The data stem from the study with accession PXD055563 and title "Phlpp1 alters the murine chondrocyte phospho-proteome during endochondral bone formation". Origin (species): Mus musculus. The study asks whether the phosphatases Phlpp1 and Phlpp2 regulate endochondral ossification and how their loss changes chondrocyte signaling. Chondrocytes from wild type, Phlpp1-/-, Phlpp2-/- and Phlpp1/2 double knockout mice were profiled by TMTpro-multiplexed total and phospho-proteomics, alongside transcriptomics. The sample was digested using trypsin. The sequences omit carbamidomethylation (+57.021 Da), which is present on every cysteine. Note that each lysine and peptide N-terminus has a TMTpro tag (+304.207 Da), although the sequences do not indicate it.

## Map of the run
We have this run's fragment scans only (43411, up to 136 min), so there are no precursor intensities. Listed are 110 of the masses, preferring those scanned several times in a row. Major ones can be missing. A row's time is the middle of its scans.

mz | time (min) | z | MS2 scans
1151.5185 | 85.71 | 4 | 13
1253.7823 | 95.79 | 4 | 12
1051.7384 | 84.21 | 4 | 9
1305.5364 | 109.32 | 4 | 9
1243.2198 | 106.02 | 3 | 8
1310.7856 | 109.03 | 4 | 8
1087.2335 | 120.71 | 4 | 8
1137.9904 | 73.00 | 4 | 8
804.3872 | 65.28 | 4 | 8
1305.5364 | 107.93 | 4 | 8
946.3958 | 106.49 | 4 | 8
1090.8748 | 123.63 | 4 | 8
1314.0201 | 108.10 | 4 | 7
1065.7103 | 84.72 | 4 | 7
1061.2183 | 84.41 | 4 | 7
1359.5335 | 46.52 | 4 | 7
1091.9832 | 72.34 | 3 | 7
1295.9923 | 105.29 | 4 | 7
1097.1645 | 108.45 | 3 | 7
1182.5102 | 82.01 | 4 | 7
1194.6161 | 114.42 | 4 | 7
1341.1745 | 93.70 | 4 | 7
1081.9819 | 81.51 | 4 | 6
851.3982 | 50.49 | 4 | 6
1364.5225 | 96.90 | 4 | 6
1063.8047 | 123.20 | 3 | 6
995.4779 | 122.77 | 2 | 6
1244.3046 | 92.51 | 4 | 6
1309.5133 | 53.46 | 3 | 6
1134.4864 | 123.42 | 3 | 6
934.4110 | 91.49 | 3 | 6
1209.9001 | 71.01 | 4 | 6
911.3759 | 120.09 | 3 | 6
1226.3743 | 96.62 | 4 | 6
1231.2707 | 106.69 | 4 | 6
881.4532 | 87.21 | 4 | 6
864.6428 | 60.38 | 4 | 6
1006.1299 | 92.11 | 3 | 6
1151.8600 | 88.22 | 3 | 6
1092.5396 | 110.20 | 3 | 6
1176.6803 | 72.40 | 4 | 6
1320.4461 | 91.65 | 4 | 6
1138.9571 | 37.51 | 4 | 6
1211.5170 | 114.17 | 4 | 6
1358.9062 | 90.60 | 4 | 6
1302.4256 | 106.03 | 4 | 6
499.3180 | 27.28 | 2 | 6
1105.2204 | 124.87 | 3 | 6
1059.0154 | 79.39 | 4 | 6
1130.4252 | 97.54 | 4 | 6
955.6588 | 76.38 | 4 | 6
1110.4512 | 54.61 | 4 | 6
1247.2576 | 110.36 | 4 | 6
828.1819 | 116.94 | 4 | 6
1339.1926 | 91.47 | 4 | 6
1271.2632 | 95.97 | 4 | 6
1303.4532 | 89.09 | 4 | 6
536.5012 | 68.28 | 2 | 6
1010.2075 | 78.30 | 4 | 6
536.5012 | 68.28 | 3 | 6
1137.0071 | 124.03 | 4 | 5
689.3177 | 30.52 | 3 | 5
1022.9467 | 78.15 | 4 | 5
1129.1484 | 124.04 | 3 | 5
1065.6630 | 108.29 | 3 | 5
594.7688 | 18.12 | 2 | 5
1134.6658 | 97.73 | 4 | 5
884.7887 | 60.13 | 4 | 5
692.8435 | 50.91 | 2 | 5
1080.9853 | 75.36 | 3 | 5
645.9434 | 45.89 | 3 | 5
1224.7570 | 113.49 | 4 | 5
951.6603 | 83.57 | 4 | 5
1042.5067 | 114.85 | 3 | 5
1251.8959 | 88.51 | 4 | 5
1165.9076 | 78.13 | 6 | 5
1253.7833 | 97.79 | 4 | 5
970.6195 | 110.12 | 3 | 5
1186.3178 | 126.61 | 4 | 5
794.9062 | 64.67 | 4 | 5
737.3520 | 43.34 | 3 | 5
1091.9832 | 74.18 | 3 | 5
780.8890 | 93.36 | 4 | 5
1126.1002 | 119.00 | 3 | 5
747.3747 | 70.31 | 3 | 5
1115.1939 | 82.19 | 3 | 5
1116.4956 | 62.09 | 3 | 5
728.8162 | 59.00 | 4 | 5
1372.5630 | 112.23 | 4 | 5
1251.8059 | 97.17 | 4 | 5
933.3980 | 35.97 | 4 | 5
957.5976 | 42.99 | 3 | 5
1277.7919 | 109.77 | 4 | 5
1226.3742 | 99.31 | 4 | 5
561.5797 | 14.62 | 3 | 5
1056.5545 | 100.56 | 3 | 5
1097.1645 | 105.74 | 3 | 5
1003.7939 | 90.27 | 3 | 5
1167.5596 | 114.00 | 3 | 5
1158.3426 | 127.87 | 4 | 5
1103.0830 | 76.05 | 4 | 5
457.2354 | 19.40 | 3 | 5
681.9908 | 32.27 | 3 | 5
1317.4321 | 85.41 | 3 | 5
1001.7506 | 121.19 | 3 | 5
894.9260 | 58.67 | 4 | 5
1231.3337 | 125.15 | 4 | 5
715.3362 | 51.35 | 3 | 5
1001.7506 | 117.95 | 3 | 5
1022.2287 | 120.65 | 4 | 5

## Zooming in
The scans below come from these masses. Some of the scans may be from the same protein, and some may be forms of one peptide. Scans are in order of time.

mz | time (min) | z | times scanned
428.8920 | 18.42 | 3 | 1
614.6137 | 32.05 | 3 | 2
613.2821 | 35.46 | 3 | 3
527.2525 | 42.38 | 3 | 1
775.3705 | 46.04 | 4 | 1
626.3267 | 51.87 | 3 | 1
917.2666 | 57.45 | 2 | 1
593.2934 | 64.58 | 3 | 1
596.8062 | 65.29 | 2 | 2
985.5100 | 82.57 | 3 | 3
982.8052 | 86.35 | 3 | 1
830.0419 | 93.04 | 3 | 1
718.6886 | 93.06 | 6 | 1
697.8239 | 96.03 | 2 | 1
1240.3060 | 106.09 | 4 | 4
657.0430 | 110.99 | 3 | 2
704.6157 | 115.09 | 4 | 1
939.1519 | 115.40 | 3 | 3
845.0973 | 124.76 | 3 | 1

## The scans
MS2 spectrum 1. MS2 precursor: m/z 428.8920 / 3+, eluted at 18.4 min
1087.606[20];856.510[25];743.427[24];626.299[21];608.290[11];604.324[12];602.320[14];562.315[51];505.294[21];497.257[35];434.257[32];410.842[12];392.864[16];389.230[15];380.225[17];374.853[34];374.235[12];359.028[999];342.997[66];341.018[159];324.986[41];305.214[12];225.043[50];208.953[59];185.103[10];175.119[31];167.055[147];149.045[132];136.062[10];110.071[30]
Putative peptide: EAGPEGAHGR, 90%
Peak labels:
* 562.32 = b3
* 497.26 = y5
* 434.26 = b1
* 175.12 = y1
* 110.07 = imm. H
* 505.29 = b2
* 626.30 = y6
* 305.21 = intact tag
* 608.29 = y6-H2O
* 185.10 = y3++

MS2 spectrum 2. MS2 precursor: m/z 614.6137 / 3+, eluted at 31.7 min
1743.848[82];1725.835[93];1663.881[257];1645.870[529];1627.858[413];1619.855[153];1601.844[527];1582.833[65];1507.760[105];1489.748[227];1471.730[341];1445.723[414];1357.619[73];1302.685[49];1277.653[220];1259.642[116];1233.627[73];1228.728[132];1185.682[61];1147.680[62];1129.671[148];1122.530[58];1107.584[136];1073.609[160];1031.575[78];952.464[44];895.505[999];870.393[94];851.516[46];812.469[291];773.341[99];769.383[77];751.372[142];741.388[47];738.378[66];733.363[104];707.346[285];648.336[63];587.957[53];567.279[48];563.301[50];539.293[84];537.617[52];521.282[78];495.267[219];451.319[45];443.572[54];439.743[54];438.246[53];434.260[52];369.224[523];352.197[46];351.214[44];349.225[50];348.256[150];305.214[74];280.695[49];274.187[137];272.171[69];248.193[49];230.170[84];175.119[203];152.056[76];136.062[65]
Putative peptide: VRHDT(+79.97)PDTS(+79.97)PPR, 98%
Peak labels:
* 895.51 = b5-H3PO4
* 369.22 = y3
* 812.47 = b4
* 175.12 = y1
* 751.37 = y7-H3PO4
* 1107.58 = b7-H3PO4
* 539.29 = y5-H3PO4
* 305.21 = intact tag
* 272.17 = y2
* 438.25 = y4-H3PO4
* 349.23 = b3++
* 280.70 = b2++
* 352.20 = y3-NH3
* 351.21 = y3-H2O

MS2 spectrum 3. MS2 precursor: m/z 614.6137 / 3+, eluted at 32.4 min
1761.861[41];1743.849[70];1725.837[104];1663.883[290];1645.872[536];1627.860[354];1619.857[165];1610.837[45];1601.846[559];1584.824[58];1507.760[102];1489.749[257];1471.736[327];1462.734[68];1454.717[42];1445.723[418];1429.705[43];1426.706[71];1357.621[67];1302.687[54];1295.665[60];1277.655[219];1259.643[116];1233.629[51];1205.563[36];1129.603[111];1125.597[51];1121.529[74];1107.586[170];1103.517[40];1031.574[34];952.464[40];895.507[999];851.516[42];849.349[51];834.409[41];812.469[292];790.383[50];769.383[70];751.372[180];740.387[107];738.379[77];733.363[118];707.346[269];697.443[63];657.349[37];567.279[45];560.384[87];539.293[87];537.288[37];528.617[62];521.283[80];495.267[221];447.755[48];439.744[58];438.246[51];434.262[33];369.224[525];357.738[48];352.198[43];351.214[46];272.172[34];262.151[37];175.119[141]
The same precursor as scan 2. Shared peaks include that scan's b4, y1, y2 and y3.
Putative peptide: VRHDT(+79.97)PDTS(+79.97)PPR, 98%
Peak labels:
* 895.51 = b5-H3PO4
* 369.22 = y3
* 812.47 = b4
* 751.37 = y7-H3PO4
* 1107.59 = b7-H3PO4
* 175.12 = y1
* 539.29 = y5-H3PO4
* 560.38 = b2
* 697.44 = b3
* 438.25 = y4-H3PO4
* 849.35 = y7
* 351.21 = y3-H2O
* 352.20 = y3-NH3
* 1205.56 = b7
* 272.17 = y2

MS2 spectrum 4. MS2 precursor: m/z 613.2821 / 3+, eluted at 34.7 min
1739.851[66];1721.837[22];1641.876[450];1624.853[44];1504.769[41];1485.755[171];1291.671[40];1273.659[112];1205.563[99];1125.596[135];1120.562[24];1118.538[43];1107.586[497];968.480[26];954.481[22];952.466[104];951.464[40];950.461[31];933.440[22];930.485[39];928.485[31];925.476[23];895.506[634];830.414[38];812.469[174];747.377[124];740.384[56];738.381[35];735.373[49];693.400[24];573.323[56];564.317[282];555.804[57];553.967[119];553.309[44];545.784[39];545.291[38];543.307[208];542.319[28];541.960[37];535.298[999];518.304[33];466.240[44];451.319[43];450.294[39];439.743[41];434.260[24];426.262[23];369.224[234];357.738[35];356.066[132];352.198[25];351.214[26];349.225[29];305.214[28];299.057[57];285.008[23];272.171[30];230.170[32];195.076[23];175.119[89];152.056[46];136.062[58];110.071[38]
Putative peptide: VRHDT(+79.97)PDPS(+79.97)PPR, 99%
Peak labels:
* 535.30 = y5-H3PO4
* 895.51 = b5-H3PO4
* 1107.59 = b7-H3PO4
* 369.22 = y3
* 812.47 = b4
* 747.38 = y7-H3PO4
* 1205.56 = b7
* 175.12 = y1
* 110.07 = imm. H
* 272.17 = y2
* 349.23 = b3++
* 305.21 = intact tag
* 351.21 = y3-H2O
* 352.20 = y3-NH3

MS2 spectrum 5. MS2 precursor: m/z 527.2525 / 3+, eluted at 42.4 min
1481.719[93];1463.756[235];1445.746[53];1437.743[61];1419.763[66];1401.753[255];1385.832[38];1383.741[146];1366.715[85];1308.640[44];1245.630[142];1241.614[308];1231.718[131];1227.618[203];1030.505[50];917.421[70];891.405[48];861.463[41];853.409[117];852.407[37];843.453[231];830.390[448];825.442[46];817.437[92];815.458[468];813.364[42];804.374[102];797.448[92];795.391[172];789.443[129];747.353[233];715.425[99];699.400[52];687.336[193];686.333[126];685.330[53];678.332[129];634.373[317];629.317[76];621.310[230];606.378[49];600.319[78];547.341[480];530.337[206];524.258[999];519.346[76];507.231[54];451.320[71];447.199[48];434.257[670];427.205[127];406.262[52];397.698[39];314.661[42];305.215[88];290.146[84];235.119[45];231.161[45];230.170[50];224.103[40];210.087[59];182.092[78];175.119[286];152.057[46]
Putative peptide: ELSTS(+79.97)GPPHDR, 90% / ELST(+79.97)SGPPHDR, 10%
The fragments leave the site open.
Peak labels (best match):
* 524.26 = y4
* 434.26 = b1
* 547.34 = b2
* 634.37 = b3
* 175.12 = y1
* 747.35 = y7-H3PO4
* 621.31 = y5
* 678.33 = y6
* 427.21 = y3
* 305.22 = intact tag
* 290.15 = y2
* 519.35 = a2
* 507.23 = y4-NH3
* 406.26 = a1
* 606.38 = a3
* 447.20 = internal PPHD
* 235.12 = internal PH
* 861.46 = b6-H3PO4

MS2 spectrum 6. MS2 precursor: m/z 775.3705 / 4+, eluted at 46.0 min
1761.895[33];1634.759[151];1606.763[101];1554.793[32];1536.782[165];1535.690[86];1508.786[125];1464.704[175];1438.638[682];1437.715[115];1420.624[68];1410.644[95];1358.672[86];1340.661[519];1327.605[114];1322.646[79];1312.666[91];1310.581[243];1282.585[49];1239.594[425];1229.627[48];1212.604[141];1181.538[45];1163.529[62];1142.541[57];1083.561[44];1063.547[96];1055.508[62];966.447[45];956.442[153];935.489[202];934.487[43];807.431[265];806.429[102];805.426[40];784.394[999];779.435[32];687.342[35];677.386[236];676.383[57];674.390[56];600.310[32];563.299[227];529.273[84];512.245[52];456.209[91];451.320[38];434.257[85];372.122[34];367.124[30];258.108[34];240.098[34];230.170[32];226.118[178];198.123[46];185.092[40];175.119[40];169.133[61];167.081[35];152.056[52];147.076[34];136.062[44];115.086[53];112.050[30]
Putative peptide: SRGS(+79.97)GHSQEQPVPQPSVGDPSAPQER, 55% / S(+79.97)RGSGHSQEQPVPQPSVGDPSAPQER, 40%
The fragments leave the site open.
Peak labels (best match):
* 784.39 = y7
* 1438.64 = b10
* 1340.66 = b10-H3PO4
* 1239.59 = y12
* 1310.58 = b9
* 226.12 = internal QP
* 1464.70 = y14
* 1536.78 = b12-H3PO4
* 956.44 = y9
* 1634.76 = b12
* 1212.60 = b9-H3PO4
* 1437.72 = b11-H3PO4
* 1606.76 = a12
* 1410.64 = a10
* 456.21 = internal PSVGD
* 1535.69 = b11
* 529.27 = y4
* 1420.62 = b10-H2O
* 1055.51 = y10
* 1163.53 = b8-H2O
* 1142.54 = y11
* 674.39 = b4-H3PO4
* 512.25 = y4-NH3
* 1282.59 = a9
* 198.12 = internal QP-CO
* 1181.54 = b8
* 966.45 = b6
* 1083.56 = b8-H3PO4
* 175.12 = y1
* 185.09 = internal PS
* 167.08 = internal PS-H2O
* 687.34 = y6
* 258.11 = internal QE
* 240.10 = internal QE-H2O
* 1761.90 = b14-H3PO4
* 600.31 = y5

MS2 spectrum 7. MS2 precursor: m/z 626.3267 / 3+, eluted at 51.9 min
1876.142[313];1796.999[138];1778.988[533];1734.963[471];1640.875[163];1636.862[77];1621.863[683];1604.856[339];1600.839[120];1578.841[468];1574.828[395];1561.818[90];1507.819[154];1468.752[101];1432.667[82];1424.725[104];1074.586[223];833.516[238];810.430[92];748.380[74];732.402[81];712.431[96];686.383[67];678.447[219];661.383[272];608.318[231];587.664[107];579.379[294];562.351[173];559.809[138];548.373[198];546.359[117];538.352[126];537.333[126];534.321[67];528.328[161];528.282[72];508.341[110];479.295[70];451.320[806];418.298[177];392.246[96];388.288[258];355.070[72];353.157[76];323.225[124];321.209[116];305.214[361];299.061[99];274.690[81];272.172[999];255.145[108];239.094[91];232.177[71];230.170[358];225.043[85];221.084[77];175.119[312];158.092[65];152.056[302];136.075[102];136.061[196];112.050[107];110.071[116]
Putative peptide: LQDTS(+79.97)DKEPR, 55% / LQDT(+79.97)SDKEPR, 30%
The fragments leave the site open.
Peak labels (best match):
* 272.17 = y2
* 305.21 = intact tag
* 175.12 = y1
* 661.38 = b3
* 833.52 = y4
* 418.30 = b1
* 1507.82 = b8-H3PO4
* 559.81 = y7-H3PO4++
* 546.36 = b2
* 255.15 = y2-NH3
* 158.09 = y1-NH3

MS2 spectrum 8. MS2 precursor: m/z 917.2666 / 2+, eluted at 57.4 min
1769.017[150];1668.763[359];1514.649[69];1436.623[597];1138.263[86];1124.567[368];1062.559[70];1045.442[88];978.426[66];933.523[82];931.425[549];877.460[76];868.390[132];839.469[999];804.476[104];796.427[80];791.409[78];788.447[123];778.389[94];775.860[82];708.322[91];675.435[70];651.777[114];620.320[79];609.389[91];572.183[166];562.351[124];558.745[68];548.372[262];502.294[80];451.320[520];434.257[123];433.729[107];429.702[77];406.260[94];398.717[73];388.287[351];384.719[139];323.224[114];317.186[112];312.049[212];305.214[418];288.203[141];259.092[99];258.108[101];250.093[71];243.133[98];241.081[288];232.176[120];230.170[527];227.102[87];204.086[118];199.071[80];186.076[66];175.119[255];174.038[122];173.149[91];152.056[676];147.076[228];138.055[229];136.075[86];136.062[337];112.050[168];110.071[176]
Putative peptide: no peptide assigned

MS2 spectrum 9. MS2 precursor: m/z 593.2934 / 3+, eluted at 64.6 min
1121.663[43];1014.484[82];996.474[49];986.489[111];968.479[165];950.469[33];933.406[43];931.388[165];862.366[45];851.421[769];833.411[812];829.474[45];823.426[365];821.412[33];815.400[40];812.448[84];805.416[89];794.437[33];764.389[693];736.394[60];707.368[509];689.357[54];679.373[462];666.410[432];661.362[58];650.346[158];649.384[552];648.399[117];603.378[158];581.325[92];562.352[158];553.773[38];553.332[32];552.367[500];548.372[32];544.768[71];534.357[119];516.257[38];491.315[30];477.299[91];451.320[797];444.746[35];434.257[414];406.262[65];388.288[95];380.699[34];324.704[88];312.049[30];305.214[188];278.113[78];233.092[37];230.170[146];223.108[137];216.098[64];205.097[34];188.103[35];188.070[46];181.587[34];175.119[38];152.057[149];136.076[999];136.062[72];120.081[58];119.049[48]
Putative peptide: EFS(+79.97)GGSYNTK, 99%
Peak labels:
* 136.08 = imm. Y
* 451.32 = y1
* 851.42 = b6-H3PO4
* 764.39 = b5-H3PO4
* 649.38 = y3-NH3
* 707.37 = b4-H3PO4
* 552.37 = y2
* 666.41 = y3
* 434.26 = b1
* 305.21 = intact tag
* 931.39 = b6-H2O
* 650.35 = b3-H3PO4
* 534.36 = y2-H2O
* 648.40 = y3-H2O
* 581.33 = b2
* 324.70 = y3-H2O++
* 812.45 = y4-NH3
* 1014.48 = b7-H3PO4
* 278.11 = internal YN
* 406.26 = a1
* 216.10 = internal NT
* 120.08 = imm. F
* 829.47 = y4
* 862.37 = b5
* 188.10 = internal NT-CO
* 553.33 = a2

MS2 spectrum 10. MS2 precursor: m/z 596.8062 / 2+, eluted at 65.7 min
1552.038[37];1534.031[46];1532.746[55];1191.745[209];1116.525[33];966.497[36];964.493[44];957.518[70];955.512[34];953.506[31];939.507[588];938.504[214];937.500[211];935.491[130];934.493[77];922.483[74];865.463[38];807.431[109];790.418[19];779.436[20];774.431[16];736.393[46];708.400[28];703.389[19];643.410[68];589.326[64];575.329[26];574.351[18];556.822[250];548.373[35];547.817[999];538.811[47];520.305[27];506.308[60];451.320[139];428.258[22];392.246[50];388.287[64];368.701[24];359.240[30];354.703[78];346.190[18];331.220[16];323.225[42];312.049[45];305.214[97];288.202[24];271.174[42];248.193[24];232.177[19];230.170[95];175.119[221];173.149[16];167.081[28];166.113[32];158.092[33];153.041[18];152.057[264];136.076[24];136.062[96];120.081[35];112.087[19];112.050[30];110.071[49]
Putative peptide: SQS(+79.97)FALR, 99%
Peak labels:
* 547.82 = prec-H3PO4++
* 175.12 = y1
* 807.43 = b5-H3PO4
* 305.21 = intact tag
* 589.33 = b3-H3PO4
* 506.31 = y4
* 392.25 = b1
* 736.39 = b4-H3PO4
* 271.17 = y2-NH3
* 120.08 = imm. F
* 158.09 = y1-NH3
* 359.24 = y3
* 520.31 = b2
* 575.33 = y5-H3PO4
* 288.20 = y2
* 112.09 = imm. R-NH3
* 703.39 = y6-H3PO4

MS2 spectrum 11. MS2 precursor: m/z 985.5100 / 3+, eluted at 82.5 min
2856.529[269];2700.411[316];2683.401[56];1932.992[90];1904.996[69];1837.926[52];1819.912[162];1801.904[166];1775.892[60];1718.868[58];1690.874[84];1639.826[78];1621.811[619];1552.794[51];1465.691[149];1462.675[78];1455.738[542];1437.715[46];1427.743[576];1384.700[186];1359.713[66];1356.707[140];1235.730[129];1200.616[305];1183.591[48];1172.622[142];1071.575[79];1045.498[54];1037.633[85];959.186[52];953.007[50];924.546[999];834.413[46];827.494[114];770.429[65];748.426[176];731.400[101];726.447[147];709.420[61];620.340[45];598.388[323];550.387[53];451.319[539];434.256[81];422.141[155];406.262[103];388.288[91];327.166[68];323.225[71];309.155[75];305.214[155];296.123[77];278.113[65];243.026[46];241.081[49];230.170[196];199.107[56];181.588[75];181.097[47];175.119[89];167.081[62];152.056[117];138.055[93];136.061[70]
Putative peptide: EASRPPEEPSAPS(+79.97)PTLPTQFK, 95%
Peak labels:
* 924.55 = y5
* 1621.81 = b13-H3PO4
* 1427.74 = a11
* 1455.74 = b11
* 451.32 = y1
* 598.39 = y2
* 1200.62 = b8
* 1384.70 = b10
* 748.43 = b4
* 1819.91 = b15-H3PO4
* 305.21 = intact tag
* 726.45 = y3
* 1172.62 = a8
* 1356.71 = a10
* 1235.73 = y8
* 827.49 = y4
* 406.26 = a1
* 731.40 = b4-NH3
* 1932.99 = b16-H3PO4
* 1037.63 = y6
* 434.26 = b1
* 1071.58 = b7
* 1639.83 = y12-H2O
* 309.16 = internal PTQ-H2O
* 327.17 = internal PTQ
* 709.42 = y3-NH3
* 1718.87 = b14-H3PO4
* 199.11 = internal PT
* 1552.79 = b12
* 1183.59 = b8-NH3
* 181.10 = internal PT-H2O
* 1437.72 = b11-H2O

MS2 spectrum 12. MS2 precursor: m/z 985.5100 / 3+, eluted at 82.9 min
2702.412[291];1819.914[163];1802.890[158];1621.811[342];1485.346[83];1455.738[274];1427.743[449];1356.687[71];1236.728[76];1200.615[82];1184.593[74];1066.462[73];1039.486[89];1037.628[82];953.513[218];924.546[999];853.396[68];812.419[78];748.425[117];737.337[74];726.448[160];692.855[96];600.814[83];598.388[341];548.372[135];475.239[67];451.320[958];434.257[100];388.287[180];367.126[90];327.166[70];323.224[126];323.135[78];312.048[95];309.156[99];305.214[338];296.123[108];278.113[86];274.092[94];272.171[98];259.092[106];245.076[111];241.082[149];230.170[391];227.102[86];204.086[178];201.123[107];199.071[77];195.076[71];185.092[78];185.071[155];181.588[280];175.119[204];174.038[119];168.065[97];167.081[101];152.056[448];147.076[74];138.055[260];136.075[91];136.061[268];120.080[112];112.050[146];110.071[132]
The same precursor as scan 11 and at about the same time. The peaks in common include that scan's b4, b8, b11, y1, y2, y3, y5 and y6.
Putative peptide: EASRPPEEPSAPS(+79.97)PTLPTQFK, 85% / EASRPPEEPSAPSPT(+79.97)LPTQFK, 10%
The fragments leave the site open.
Peak labels (best match):
* 924.55 = y5
* 451.32 = y1
* 1427.74 = a11
* 1621.81 = b13-H3PO4
* 598.39 = y2
* 305.21 = intact tag
* 1455.74 = b11
* 1819.91 = b15-H3PO4
* 726.45 = y3
* 748.43 = b4
* 120.08 = imm. F
* 434.26 = b1
* 309.16 = internal PTQ-H2O
* 692.86 = b10++
* 600.81 = b8++
* 1037.63 = y6
* 1200.62 = b8
* 327.17 = internal PTQ

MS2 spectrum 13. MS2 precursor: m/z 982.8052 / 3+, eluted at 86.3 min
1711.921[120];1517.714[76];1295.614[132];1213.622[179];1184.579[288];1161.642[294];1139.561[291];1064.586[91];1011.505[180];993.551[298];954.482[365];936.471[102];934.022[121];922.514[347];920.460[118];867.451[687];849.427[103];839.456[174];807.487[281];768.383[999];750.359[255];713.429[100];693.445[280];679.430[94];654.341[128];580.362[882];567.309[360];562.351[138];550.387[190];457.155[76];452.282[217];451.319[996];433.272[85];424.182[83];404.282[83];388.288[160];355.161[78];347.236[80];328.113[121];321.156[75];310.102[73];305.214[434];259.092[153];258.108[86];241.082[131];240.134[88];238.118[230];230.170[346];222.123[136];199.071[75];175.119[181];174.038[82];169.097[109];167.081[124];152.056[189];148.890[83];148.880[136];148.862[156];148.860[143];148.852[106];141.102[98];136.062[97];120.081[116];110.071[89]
Putative peptide: FDSNVSGQSSFGTS(+79.97)PAADNIEK, 80% / FDSNVSGQSSFGT(+79.97)SPAADNIEK, 5%
The fragments leave the site open.
Peak labels (best match):
* 768.38 = b4
* 451.32 = y1
* 580.36 = y2
* 867.45 = b5
* 305.21 = intact tag
* 954.48 = b6
* 567.31 = b2
* 922.51 = y5
* 993.55 = y6
* 1161.64 = y8
* 1139.56 = b8
* 807.49 = y4
* 693.45 = y3
* 452.28 = b1
* 1011.51 = b7
* 839.46 = a5
* 562.35 = y2-H2O
* 1295.61 = b10-H2O
* 654.34 = b3
* 120.08 = imm. F
* 169.10 = internal PA
* 936.47 = b6-H2O
* 141.10 = internal PA-CO
* 1064.59 = y7
* 240.13 = internal PAA
* 258.11 = internal AAD
* 355.16 = internal PAAD
* 1517.71 = b12

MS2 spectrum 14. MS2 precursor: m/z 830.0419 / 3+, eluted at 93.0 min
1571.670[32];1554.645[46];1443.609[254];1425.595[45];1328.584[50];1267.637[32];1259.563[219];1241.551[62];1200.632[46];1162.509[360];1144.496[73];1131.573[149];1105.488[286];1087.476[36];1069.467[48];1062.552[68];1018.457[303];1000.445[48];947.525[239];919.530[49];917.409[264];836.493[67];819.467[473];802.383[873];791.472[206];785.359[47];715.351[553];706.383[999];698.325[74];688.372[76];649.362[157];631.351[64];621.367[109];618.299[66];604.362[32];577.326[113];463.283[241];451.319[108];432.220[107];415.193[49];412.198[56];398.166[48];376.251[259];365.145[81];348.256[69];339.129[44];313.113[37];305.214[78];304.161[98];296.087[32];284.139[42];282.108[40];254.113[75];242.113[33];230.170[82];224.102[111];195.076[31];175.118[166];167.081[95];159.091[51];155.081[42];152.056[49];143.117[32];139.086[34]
Putative peptide: ASWGLQDS(+79.97)PGSTDSPWQER, 99%
Peak labels:
* 706.38 = b4
* 802.38 = y6
* 715.35 = y5
* 819.47 = b5
* 1162.51 = y10
* 1018.46 = y8
* 1105.49 = y9
* 917.41 = y7
* 376.25 = b1
* 1443.61 = y13-H3PO4
* 463.28 = b2
* 947.53 = b6
* 1259.56 = y11
* 791.47 = a5
* 175.12 = y1
* 649.36 = b3
* 1131.57 = b8-H3PO4
* 224.10 = internal PGS-H2O
* 621.37 = a3
* 432.22 = y3
* 304.16 = y2
* 305.21 = intact tag
* 688.37 = b4-H2O
* 698.33 = y5-NH3
* 1144.50 = y10-H2O
* 348.26 = a1
* 1062.55 = b7
* 618.30 = y4
* 631.35 = b3-H2O
* 1241.55 = y11-H2O
* 412.20 = internal PWQ
* 159.09 = imm. W
* 1328.58 = y12-H3PO4
* 415.19 = y3-NH3
* 919.53 = a6
* 1000.45 = y8-H2O
* 785.36 = y6-NH3
* 155.08 = internal PG
* 284.14 = internal PW
* 1087.48 = y9-H2O
* 242.11 = internal PGS
* 1571.67 = y14-H3PO4

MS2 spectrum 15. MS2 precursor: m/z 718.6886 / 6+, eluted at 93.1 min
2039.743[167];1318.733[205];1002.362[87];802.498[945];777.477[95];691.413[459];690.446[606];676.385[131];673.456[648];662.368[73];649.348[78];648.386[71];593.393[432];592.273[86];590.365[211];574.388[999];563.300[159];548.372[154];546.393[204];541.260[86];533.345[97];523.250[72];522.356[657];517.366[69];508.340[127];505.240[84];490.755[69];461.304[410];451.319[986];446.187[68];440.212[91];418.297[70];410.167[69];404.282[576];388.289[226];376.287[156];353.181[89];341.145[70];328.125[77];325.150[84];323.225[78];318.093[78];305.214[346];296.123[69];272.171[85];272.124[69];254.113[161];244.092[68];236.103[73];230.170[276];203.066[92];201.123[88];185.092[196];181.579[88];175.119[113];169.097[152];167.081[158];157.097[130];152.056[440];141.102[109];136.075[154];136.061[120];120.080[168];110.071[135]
Putative peptide: VGIVEPS(+79.97)SATSGDSDDAAPSSSSILSSTPPSASTSPAAK, 15% / VGIVEPSSATSGDSDDAAPSSSSILSST(+79.97)PPSASTSPAAK, 10% / VGIVEPSS(+79.97)ATSGDSDDAAPSSSSILSSTPPSASTSPAAK, 10% / VGIVEPSSATSGDSDDAAPSSSSILSSTPPSAS(+79.97)TSPAAK, 10% / anything else, 55%
The fragments leave the site open.
Peak labels (best match):
* 574.39 = b3
* 451.32 = y1
* 802.50 = b5
* 522.36 = y2
* 673.46 = b4
* 690.45 = y4
* 404.28 = b1
* 593.39 = y3
* 461.30 = b2
* 305.21 = intact tag
* 546.39 = a3
* 185.09 = internal PS
* 254.11 = internal PSS-H2O
* 167.08 = internal PS-H2O
* 376.29 = a1
* 169.10 = internal AP
* 157.10 = internal PS-CO
* 141.10 = internal AP-CO
* 777.48 = y5
* 203.07 = internal DS
* 440.21 = internal PPSAS
* 353.18 = internal PPSA
* 201.12 = internal SI
* 541.26 = internal PPSAST
* 318.09 = internal DSD
* 272.12 = internal PSS
* 446.19 = internal PSSSS

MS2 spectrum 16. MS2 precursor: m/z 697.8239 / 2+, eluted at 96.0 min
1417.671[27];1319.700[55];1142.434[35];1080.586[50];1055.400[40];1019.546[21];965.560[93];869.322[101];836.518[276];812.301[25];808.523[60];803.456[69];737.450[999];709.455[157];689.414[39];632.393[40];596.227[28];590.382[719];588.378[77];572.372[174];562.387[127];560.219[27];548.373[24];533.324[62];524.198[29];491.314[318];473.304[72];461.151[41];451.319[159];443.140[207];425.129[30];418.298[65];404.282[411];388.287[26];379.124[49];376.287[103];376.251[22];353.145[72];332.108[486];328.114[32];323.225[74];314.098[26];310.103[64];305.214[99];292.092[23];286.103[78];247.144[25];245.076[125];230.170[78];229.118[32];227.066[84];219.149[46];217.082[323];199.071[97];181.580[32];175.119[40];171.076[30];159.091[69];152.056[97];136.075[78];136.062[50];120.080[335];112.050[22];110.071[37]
Putative peptide: VSVFVEDT(+79.97)D, 99%
Peak labels:
* 737.45 = b4
* 590.38 = b3
* 332.11 = y3-H3PO4
* 404.28 = b1
* 120.08 = imm. F
* 217.08 = y2-H3PO4
* 491.31 = b2
* 836.52 = b5
* 572.37 = b3-H2O
* 709.46 = a4
* 562.39 = a3
* 245.08 = internal ED
* 376.29 = a1
* 305.21 = intact tag
* 965.56 = b6
* 227.07 = internal ED-H2O
* 473.30 = b2-H2O
* 808.52 = a5
* 1080.59 = b7
* 219.15 = internal VF-CO
* 461.15 = y4-H3PO4
* 229.12 = internal VE
* 560.22 = y5-H3PO4
* 247.14 = internal VF

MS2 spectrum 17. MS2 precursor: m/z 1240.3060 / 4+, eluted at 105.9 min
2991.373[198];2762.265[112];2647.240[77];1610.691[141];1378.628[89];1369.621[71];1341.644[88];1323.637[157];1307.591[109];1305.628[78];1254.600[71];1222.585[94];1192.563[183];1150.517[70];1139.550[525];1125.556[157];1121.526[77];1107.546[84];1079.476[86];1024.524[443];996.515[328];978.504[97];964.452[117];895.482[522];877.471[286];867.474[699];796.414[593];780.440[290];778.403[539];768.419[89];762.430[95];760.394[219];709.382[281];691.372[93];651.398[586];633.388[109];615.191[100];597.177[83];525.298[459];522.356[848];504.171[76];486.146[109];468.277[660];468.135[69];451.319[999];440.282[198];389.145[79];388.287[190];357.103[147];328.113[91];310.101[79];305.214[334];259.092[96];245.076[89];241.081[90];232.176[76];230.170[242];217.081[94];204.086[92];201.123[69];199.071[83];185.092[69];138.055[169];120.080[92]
Putative peptide: no reliable match

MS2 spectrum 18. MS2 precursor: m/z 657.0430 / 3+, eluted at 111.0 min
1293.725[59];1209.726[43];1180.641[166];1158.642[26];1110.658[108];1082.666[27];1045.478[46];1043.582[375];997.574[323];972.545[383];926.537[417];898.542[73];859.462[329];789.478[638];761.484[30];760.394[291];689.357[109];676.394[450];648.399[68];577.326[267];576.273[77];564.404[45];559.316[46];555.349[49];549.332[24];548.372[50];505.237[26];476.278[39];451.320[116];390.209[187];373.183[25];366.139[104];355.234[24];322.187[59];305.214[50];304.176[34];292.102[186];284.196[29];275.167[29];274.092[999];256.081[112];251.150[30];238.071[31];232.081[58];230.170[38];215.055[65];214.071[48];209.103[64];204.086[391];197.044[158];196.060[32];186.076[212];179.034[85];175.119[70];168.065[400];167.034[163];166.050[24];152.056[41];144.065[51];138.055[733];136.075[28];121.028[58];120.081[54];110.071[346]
Putative peptide: GNTVLHALVAIADNTR, 99%
Peak labels:
* 789.48 = b5
* 676.39 = b4
* 926.54 = b6
* 972.55 = y9
* 1043.58 = y10
* 110.07 = imm. H
* 859.46 = y8
* 997.57 = b7
* 760.39 = y7
* 577.33 = b3
* 390.21 = y3
* 1180.64 = y11
* 689.36 = y6
* 1110.66 = b8
* 576.27 = y5
* 898.54 = a6
* 175.12 = y1
* 648.40 = a4
* 209.10 = internal HA
* 1293.73 = y12
* 322.19 = internal LHA
* 305.21 = intact tag
* 559.32 = b3-H2O
* 1209.73 = b9
* 476.28 = b2
* 251.15 = internal LH
* 761.48 = a5
* 284.20 = internal ALV
* 1082.67 = a8
* 505.24 = y4
* 373.18 = y3-NH3
* 549.33 = a3
* 355.23 = internal ALVA

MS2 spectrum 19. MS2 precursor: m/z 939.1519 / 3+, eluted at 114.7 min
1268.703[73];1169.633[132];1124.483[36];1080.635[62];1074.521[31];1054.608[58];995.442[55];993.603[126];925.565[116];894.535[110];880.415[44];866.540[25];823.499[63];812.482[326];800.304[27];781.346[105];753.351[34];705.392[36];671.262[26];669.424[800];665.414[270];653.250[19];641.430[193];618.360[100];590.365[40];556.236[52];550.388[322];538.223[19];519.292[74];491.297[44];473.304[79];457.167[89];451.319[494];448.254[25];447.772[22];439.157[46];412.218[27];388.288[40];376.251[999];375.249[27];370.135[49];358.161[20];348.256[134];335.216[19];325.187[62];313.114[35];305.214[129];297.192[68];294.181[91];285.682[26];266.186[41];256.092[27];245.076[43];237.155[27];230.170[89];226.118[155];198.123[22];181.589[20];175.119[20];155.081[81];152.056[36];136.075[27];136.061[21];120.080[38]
Putative peptide: APPVPGAVSGGS(+79.97)GEVDELFDVK, 95%
Peak labels:
* 376.25 = b1
* 669.42 = b4
* 451.32 = y1
* 812.48 = y4
* 550.39 = y2
* 665.41 = y3
* 641.43 = a4
* 226.12 = internal PGA
* 348.26 = a1
* 1169.63 = y7
* 305.21 = intact tag
* 993.60 = b8
* 925.57 = y5
* 894.54 = b7
* 294.18 = internal PPV
* 155.08 = internal PG
* 473.30 = b2
* 519.29 = y6-NH3++
* 1268.70 = y8
* 823.50 = b6
* 325.19 = internal VPGA
* 1080.64 = b9
* 1054.61 = y6
* 245.08 = internal DE
* 120.08 = imm. F
* 412.22 = internal PGAVS
* 866.54 = a7
* 448.25 = internal PPVPG
* 358.16 = internal DEL

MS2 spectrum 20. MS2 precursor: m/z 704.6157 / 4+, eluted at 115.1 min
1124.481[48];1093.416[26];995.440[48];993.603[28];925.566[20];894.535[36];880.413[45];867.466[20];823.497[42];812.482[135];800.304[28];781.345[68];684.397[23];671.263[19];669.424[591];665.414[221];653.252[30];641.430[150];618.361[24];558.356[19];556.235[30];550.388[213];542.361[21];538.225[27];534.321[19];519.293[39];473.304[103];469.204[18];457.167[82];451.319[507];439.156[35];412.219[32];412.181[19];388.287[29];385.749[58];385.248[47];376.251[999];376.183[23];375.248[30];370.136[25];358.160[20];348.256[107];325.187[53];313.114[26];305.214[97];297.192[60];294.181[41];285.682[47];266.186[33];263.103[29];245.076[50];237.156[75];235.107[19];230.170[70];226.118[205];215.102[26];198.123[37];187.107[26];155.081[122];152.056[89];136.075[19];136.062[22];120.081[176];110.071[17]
The same neutral mass as scan 19, at another charge and at about the same time. A modification may sit on another residue here, which would move the fragments between the two sites. The peaks in common include that scan's b6, b7, b8, y1, y2, y3, y4 and y5.
Putative peptide: APPVPGAVS(+79.97)GGSGEVDELFDVK, 55% / APPVPGAVSGGS(+79.97)GEVDELFDVK, 45%
The fragments leave the site open.
Peak labels (best match):
* 376.25 = b1
* 669.42 = b4
* 451.32 = y1
* 665.41 = y3
* 550.39 = y2
* 226.12 = internal PGA
* 120.08 = imm. F
* 641.43 = a4
* 812.48 = y4
* 155.08 = internal PG
* 348.26 = a1
* 473.30 = b2
* 305.21 = intact tag
* 325.19 = internal VPGA
* 245.08 = internal DE
* 823.50 = b6
* 294.18 = internal PPV
* 519.29 = y6-NH3++
* 894.54 = b7
* 263.10 = internal FD
* 993.60 = b8
* 187.11 = internal VD-CO
* 215.10 = internal VD
* 376.18 = internal LFD
* 542.36 = a3
* 925.57 = y5
* 358.16 = internal DEL
* 235.11 = internal FD-CO

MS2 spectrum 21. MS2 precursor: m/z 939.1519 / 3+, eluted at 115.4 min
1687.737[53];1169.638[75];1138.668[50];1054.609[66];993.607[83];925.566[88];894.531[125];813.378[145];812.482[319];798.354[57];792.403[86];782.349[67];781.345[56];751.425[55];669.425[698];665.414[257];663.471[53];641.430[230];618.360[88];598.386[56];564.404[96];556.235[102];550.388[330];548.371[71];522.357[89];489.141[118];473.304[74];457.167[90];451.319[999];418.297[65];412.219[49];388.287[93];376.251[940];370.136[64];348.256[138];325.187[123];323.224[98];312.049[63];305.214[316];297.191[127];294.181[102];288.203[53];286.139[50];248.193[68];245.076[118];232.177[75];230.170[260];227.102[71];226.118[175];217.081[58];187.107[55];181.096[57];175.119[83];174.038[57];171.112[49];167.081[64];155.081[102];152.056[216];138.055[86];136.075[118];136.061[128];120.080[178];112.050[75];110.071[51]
The same precursor as scan 19. A modification may sit on another residue here, which would move the fragments between the two sites. Shared peaks include scan 19's b8, y1, y2, y3, y4, y5, y6 and y7.
Putative peptide: APPVPGAVS(+79.97)GGSGEVDELFDVK, 60% / APPVPGAVSGGS(+79.97)GEVDELFDVK, 35%
The fragments leave the site open.
Peak labels (best match):
* 451.32 = y1
* 376.25 = b1
* 669.43 = b4
* 550.39 = y2
* 812.48 = y4
* 305.21 = intact tag
* 665.41 = y3
* 641.43 = a4
* 120.08 = imm. F
* 226.12 = internal PGA
* 348.26 = a1
* 894.53 = b7
* 325.19 = internal VPGA
* 245.08 = internal DE
* 155.08 = internal PG
* 294.18 = internal PPV
* 925.57 = y5
* 993.61 = b8
* 1169.64 = y7
* 473.30 = b2
* 1054.61 = y6
* 217.08 = internal DE-CO
* 286.14 = internal GEV
* 171.11 = internal AV

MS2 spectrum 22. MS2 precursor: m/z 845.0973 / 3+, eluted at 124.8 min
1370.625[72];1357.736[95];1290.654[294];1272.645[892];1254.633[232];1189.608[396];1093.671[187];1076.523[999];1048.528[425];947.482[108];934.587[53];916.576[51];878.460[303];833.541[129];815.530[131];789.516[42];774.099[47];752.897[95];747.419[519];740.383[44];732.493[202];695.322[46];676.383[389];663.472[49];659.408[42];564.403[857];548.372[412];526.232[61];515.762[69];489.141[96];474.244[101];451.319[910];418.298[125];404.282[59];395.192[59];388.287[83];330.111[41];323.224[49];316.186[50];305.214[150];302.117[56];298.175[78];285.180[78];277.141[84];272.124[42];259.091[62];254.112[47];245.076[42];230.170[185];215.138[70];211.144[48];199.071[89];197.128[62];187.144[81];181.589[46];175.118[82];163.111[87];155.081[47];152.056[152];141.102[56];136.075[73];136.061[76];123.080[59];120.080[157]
Putative peptide: LEEAMS(+79.97)ELTLTTS(+79.97)VLK, 95% / LEEAMS(+79.97)ELTLTT(+79.97)SVLK, 5%
The fragments leave the site open.
Peak labels (best match):
* 1076.52 = b7-H3PO4
* 451.32 = y1
* 564.40 = y2
* 747.42 = b4
* 1189.61 = b8-H3PO4
* 676.38 = b3
* 878.46 = b5
* 1290.65 = b9-H3PO4
* 732.49 = y4-H3PO4
* 305.21 = intact tag
* 833.54 = y5-H3PO4
* 418.30 = b1
* 947.48 = b6-H3PO4
* 187.14 = internal LT-CO
* 298.18 = internal TLT-H2O
* 1370.63 = b9-H2O
* 215.14 = internal LT
* 197.13 = internal LT-H2O
* 259.09 = internal EE
* 934.59 = y6-H3PO4
* 316.19 = internal TLT
* 663.47 = y3

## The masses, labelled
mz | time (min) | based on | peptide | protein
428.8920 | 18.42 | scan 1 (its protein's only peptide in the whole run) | EAGPEGAHGR | Txlna (rests on one peptide)
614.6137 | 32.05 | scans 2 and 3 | VRHDT(+79.97)PDTS(+79.97)PPR | Bud13
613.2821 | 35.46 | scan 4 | VRHDT(+79.97)PDPS(+79.97)PPR | Bud13
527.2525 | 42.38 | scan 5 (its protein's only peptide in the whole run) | ELSTS(+79.97)GPPHDR (site uncertain) | Eif2ak2 (rests on one peptide)
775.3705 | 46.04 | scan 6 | SRGS(+79.97)GHSQEQPVPQPSVGDPSAPQER (site uncertain) | Caskin2
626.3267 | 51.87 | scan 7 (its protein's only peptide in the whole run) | LQDTS(+79.97)DKEPR (site uncertain) | Upf3a (rests on one peptide)
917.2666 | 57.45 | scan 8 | unknown | -
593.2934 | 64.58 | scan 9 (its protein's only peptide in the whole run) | EFS(+79.97)GGSYNTK | Cdc42bpa (rests on one peptide)
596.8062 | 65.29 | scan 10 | SQS(+79.97)FALR | Caskin2
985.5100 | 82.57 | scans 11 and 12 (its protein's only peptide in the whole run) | EASRPPEEPSAPS(+79.97)PTLPTQFK | Nelfa (rests on one peptide)
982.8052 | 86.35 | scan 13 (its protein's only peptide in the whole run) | FDSNVSGQSSFGTS(+79.97)PAADNIEK (site uncertain) | Ociad1 (rests on one peptide)
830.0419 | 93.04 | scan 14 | ASWGLQDS(+79.97)PGSTDSPWQER | Incenp
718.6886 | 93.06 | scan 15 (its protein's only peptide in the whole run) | VGIVEPS(+79.97)SATSGDSDDAAPSSSSILSSTPPSASTSPAAK (only a guess) | Pacs2, if the peptide is right (rests on one peptide)
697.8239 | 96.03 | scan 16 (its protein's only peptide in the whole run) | VSVFVEDT(+79.97)D | Mpzl2 (rests on one peptide)
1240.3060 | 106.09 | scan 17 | unknown | -
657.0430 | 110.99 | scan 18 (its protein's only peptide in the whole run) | GNTVLHALVAIADNTR | Trpv4 (rests on one peptide)
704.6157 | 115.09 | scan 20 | APPVPGAVS(+79.97)GGSGEVDELFDVK (site uncertain) | Cope
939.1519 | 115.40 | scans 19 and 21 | APPVPGAVSGGS(+79.97)GEVDELFDVK | Cope
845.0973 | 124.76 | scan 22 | LEEAMS(+79.97)ELTLTTS(+79.97)VLK (site uncertain) | Ttc7a

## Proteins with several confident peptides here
- Scans 2, 3 and 4: 2 peptides of BUD13 homolog (Bud13, Q8R149). These scans cover residues 127-138 and 218-229 of its 637 residues.
- Scans 6 and 10: 2 peptides of Caskin-2 (Caskin2, Q8VHK1). These scans cover residues 704-729 and 853-859 of its 1201 residues.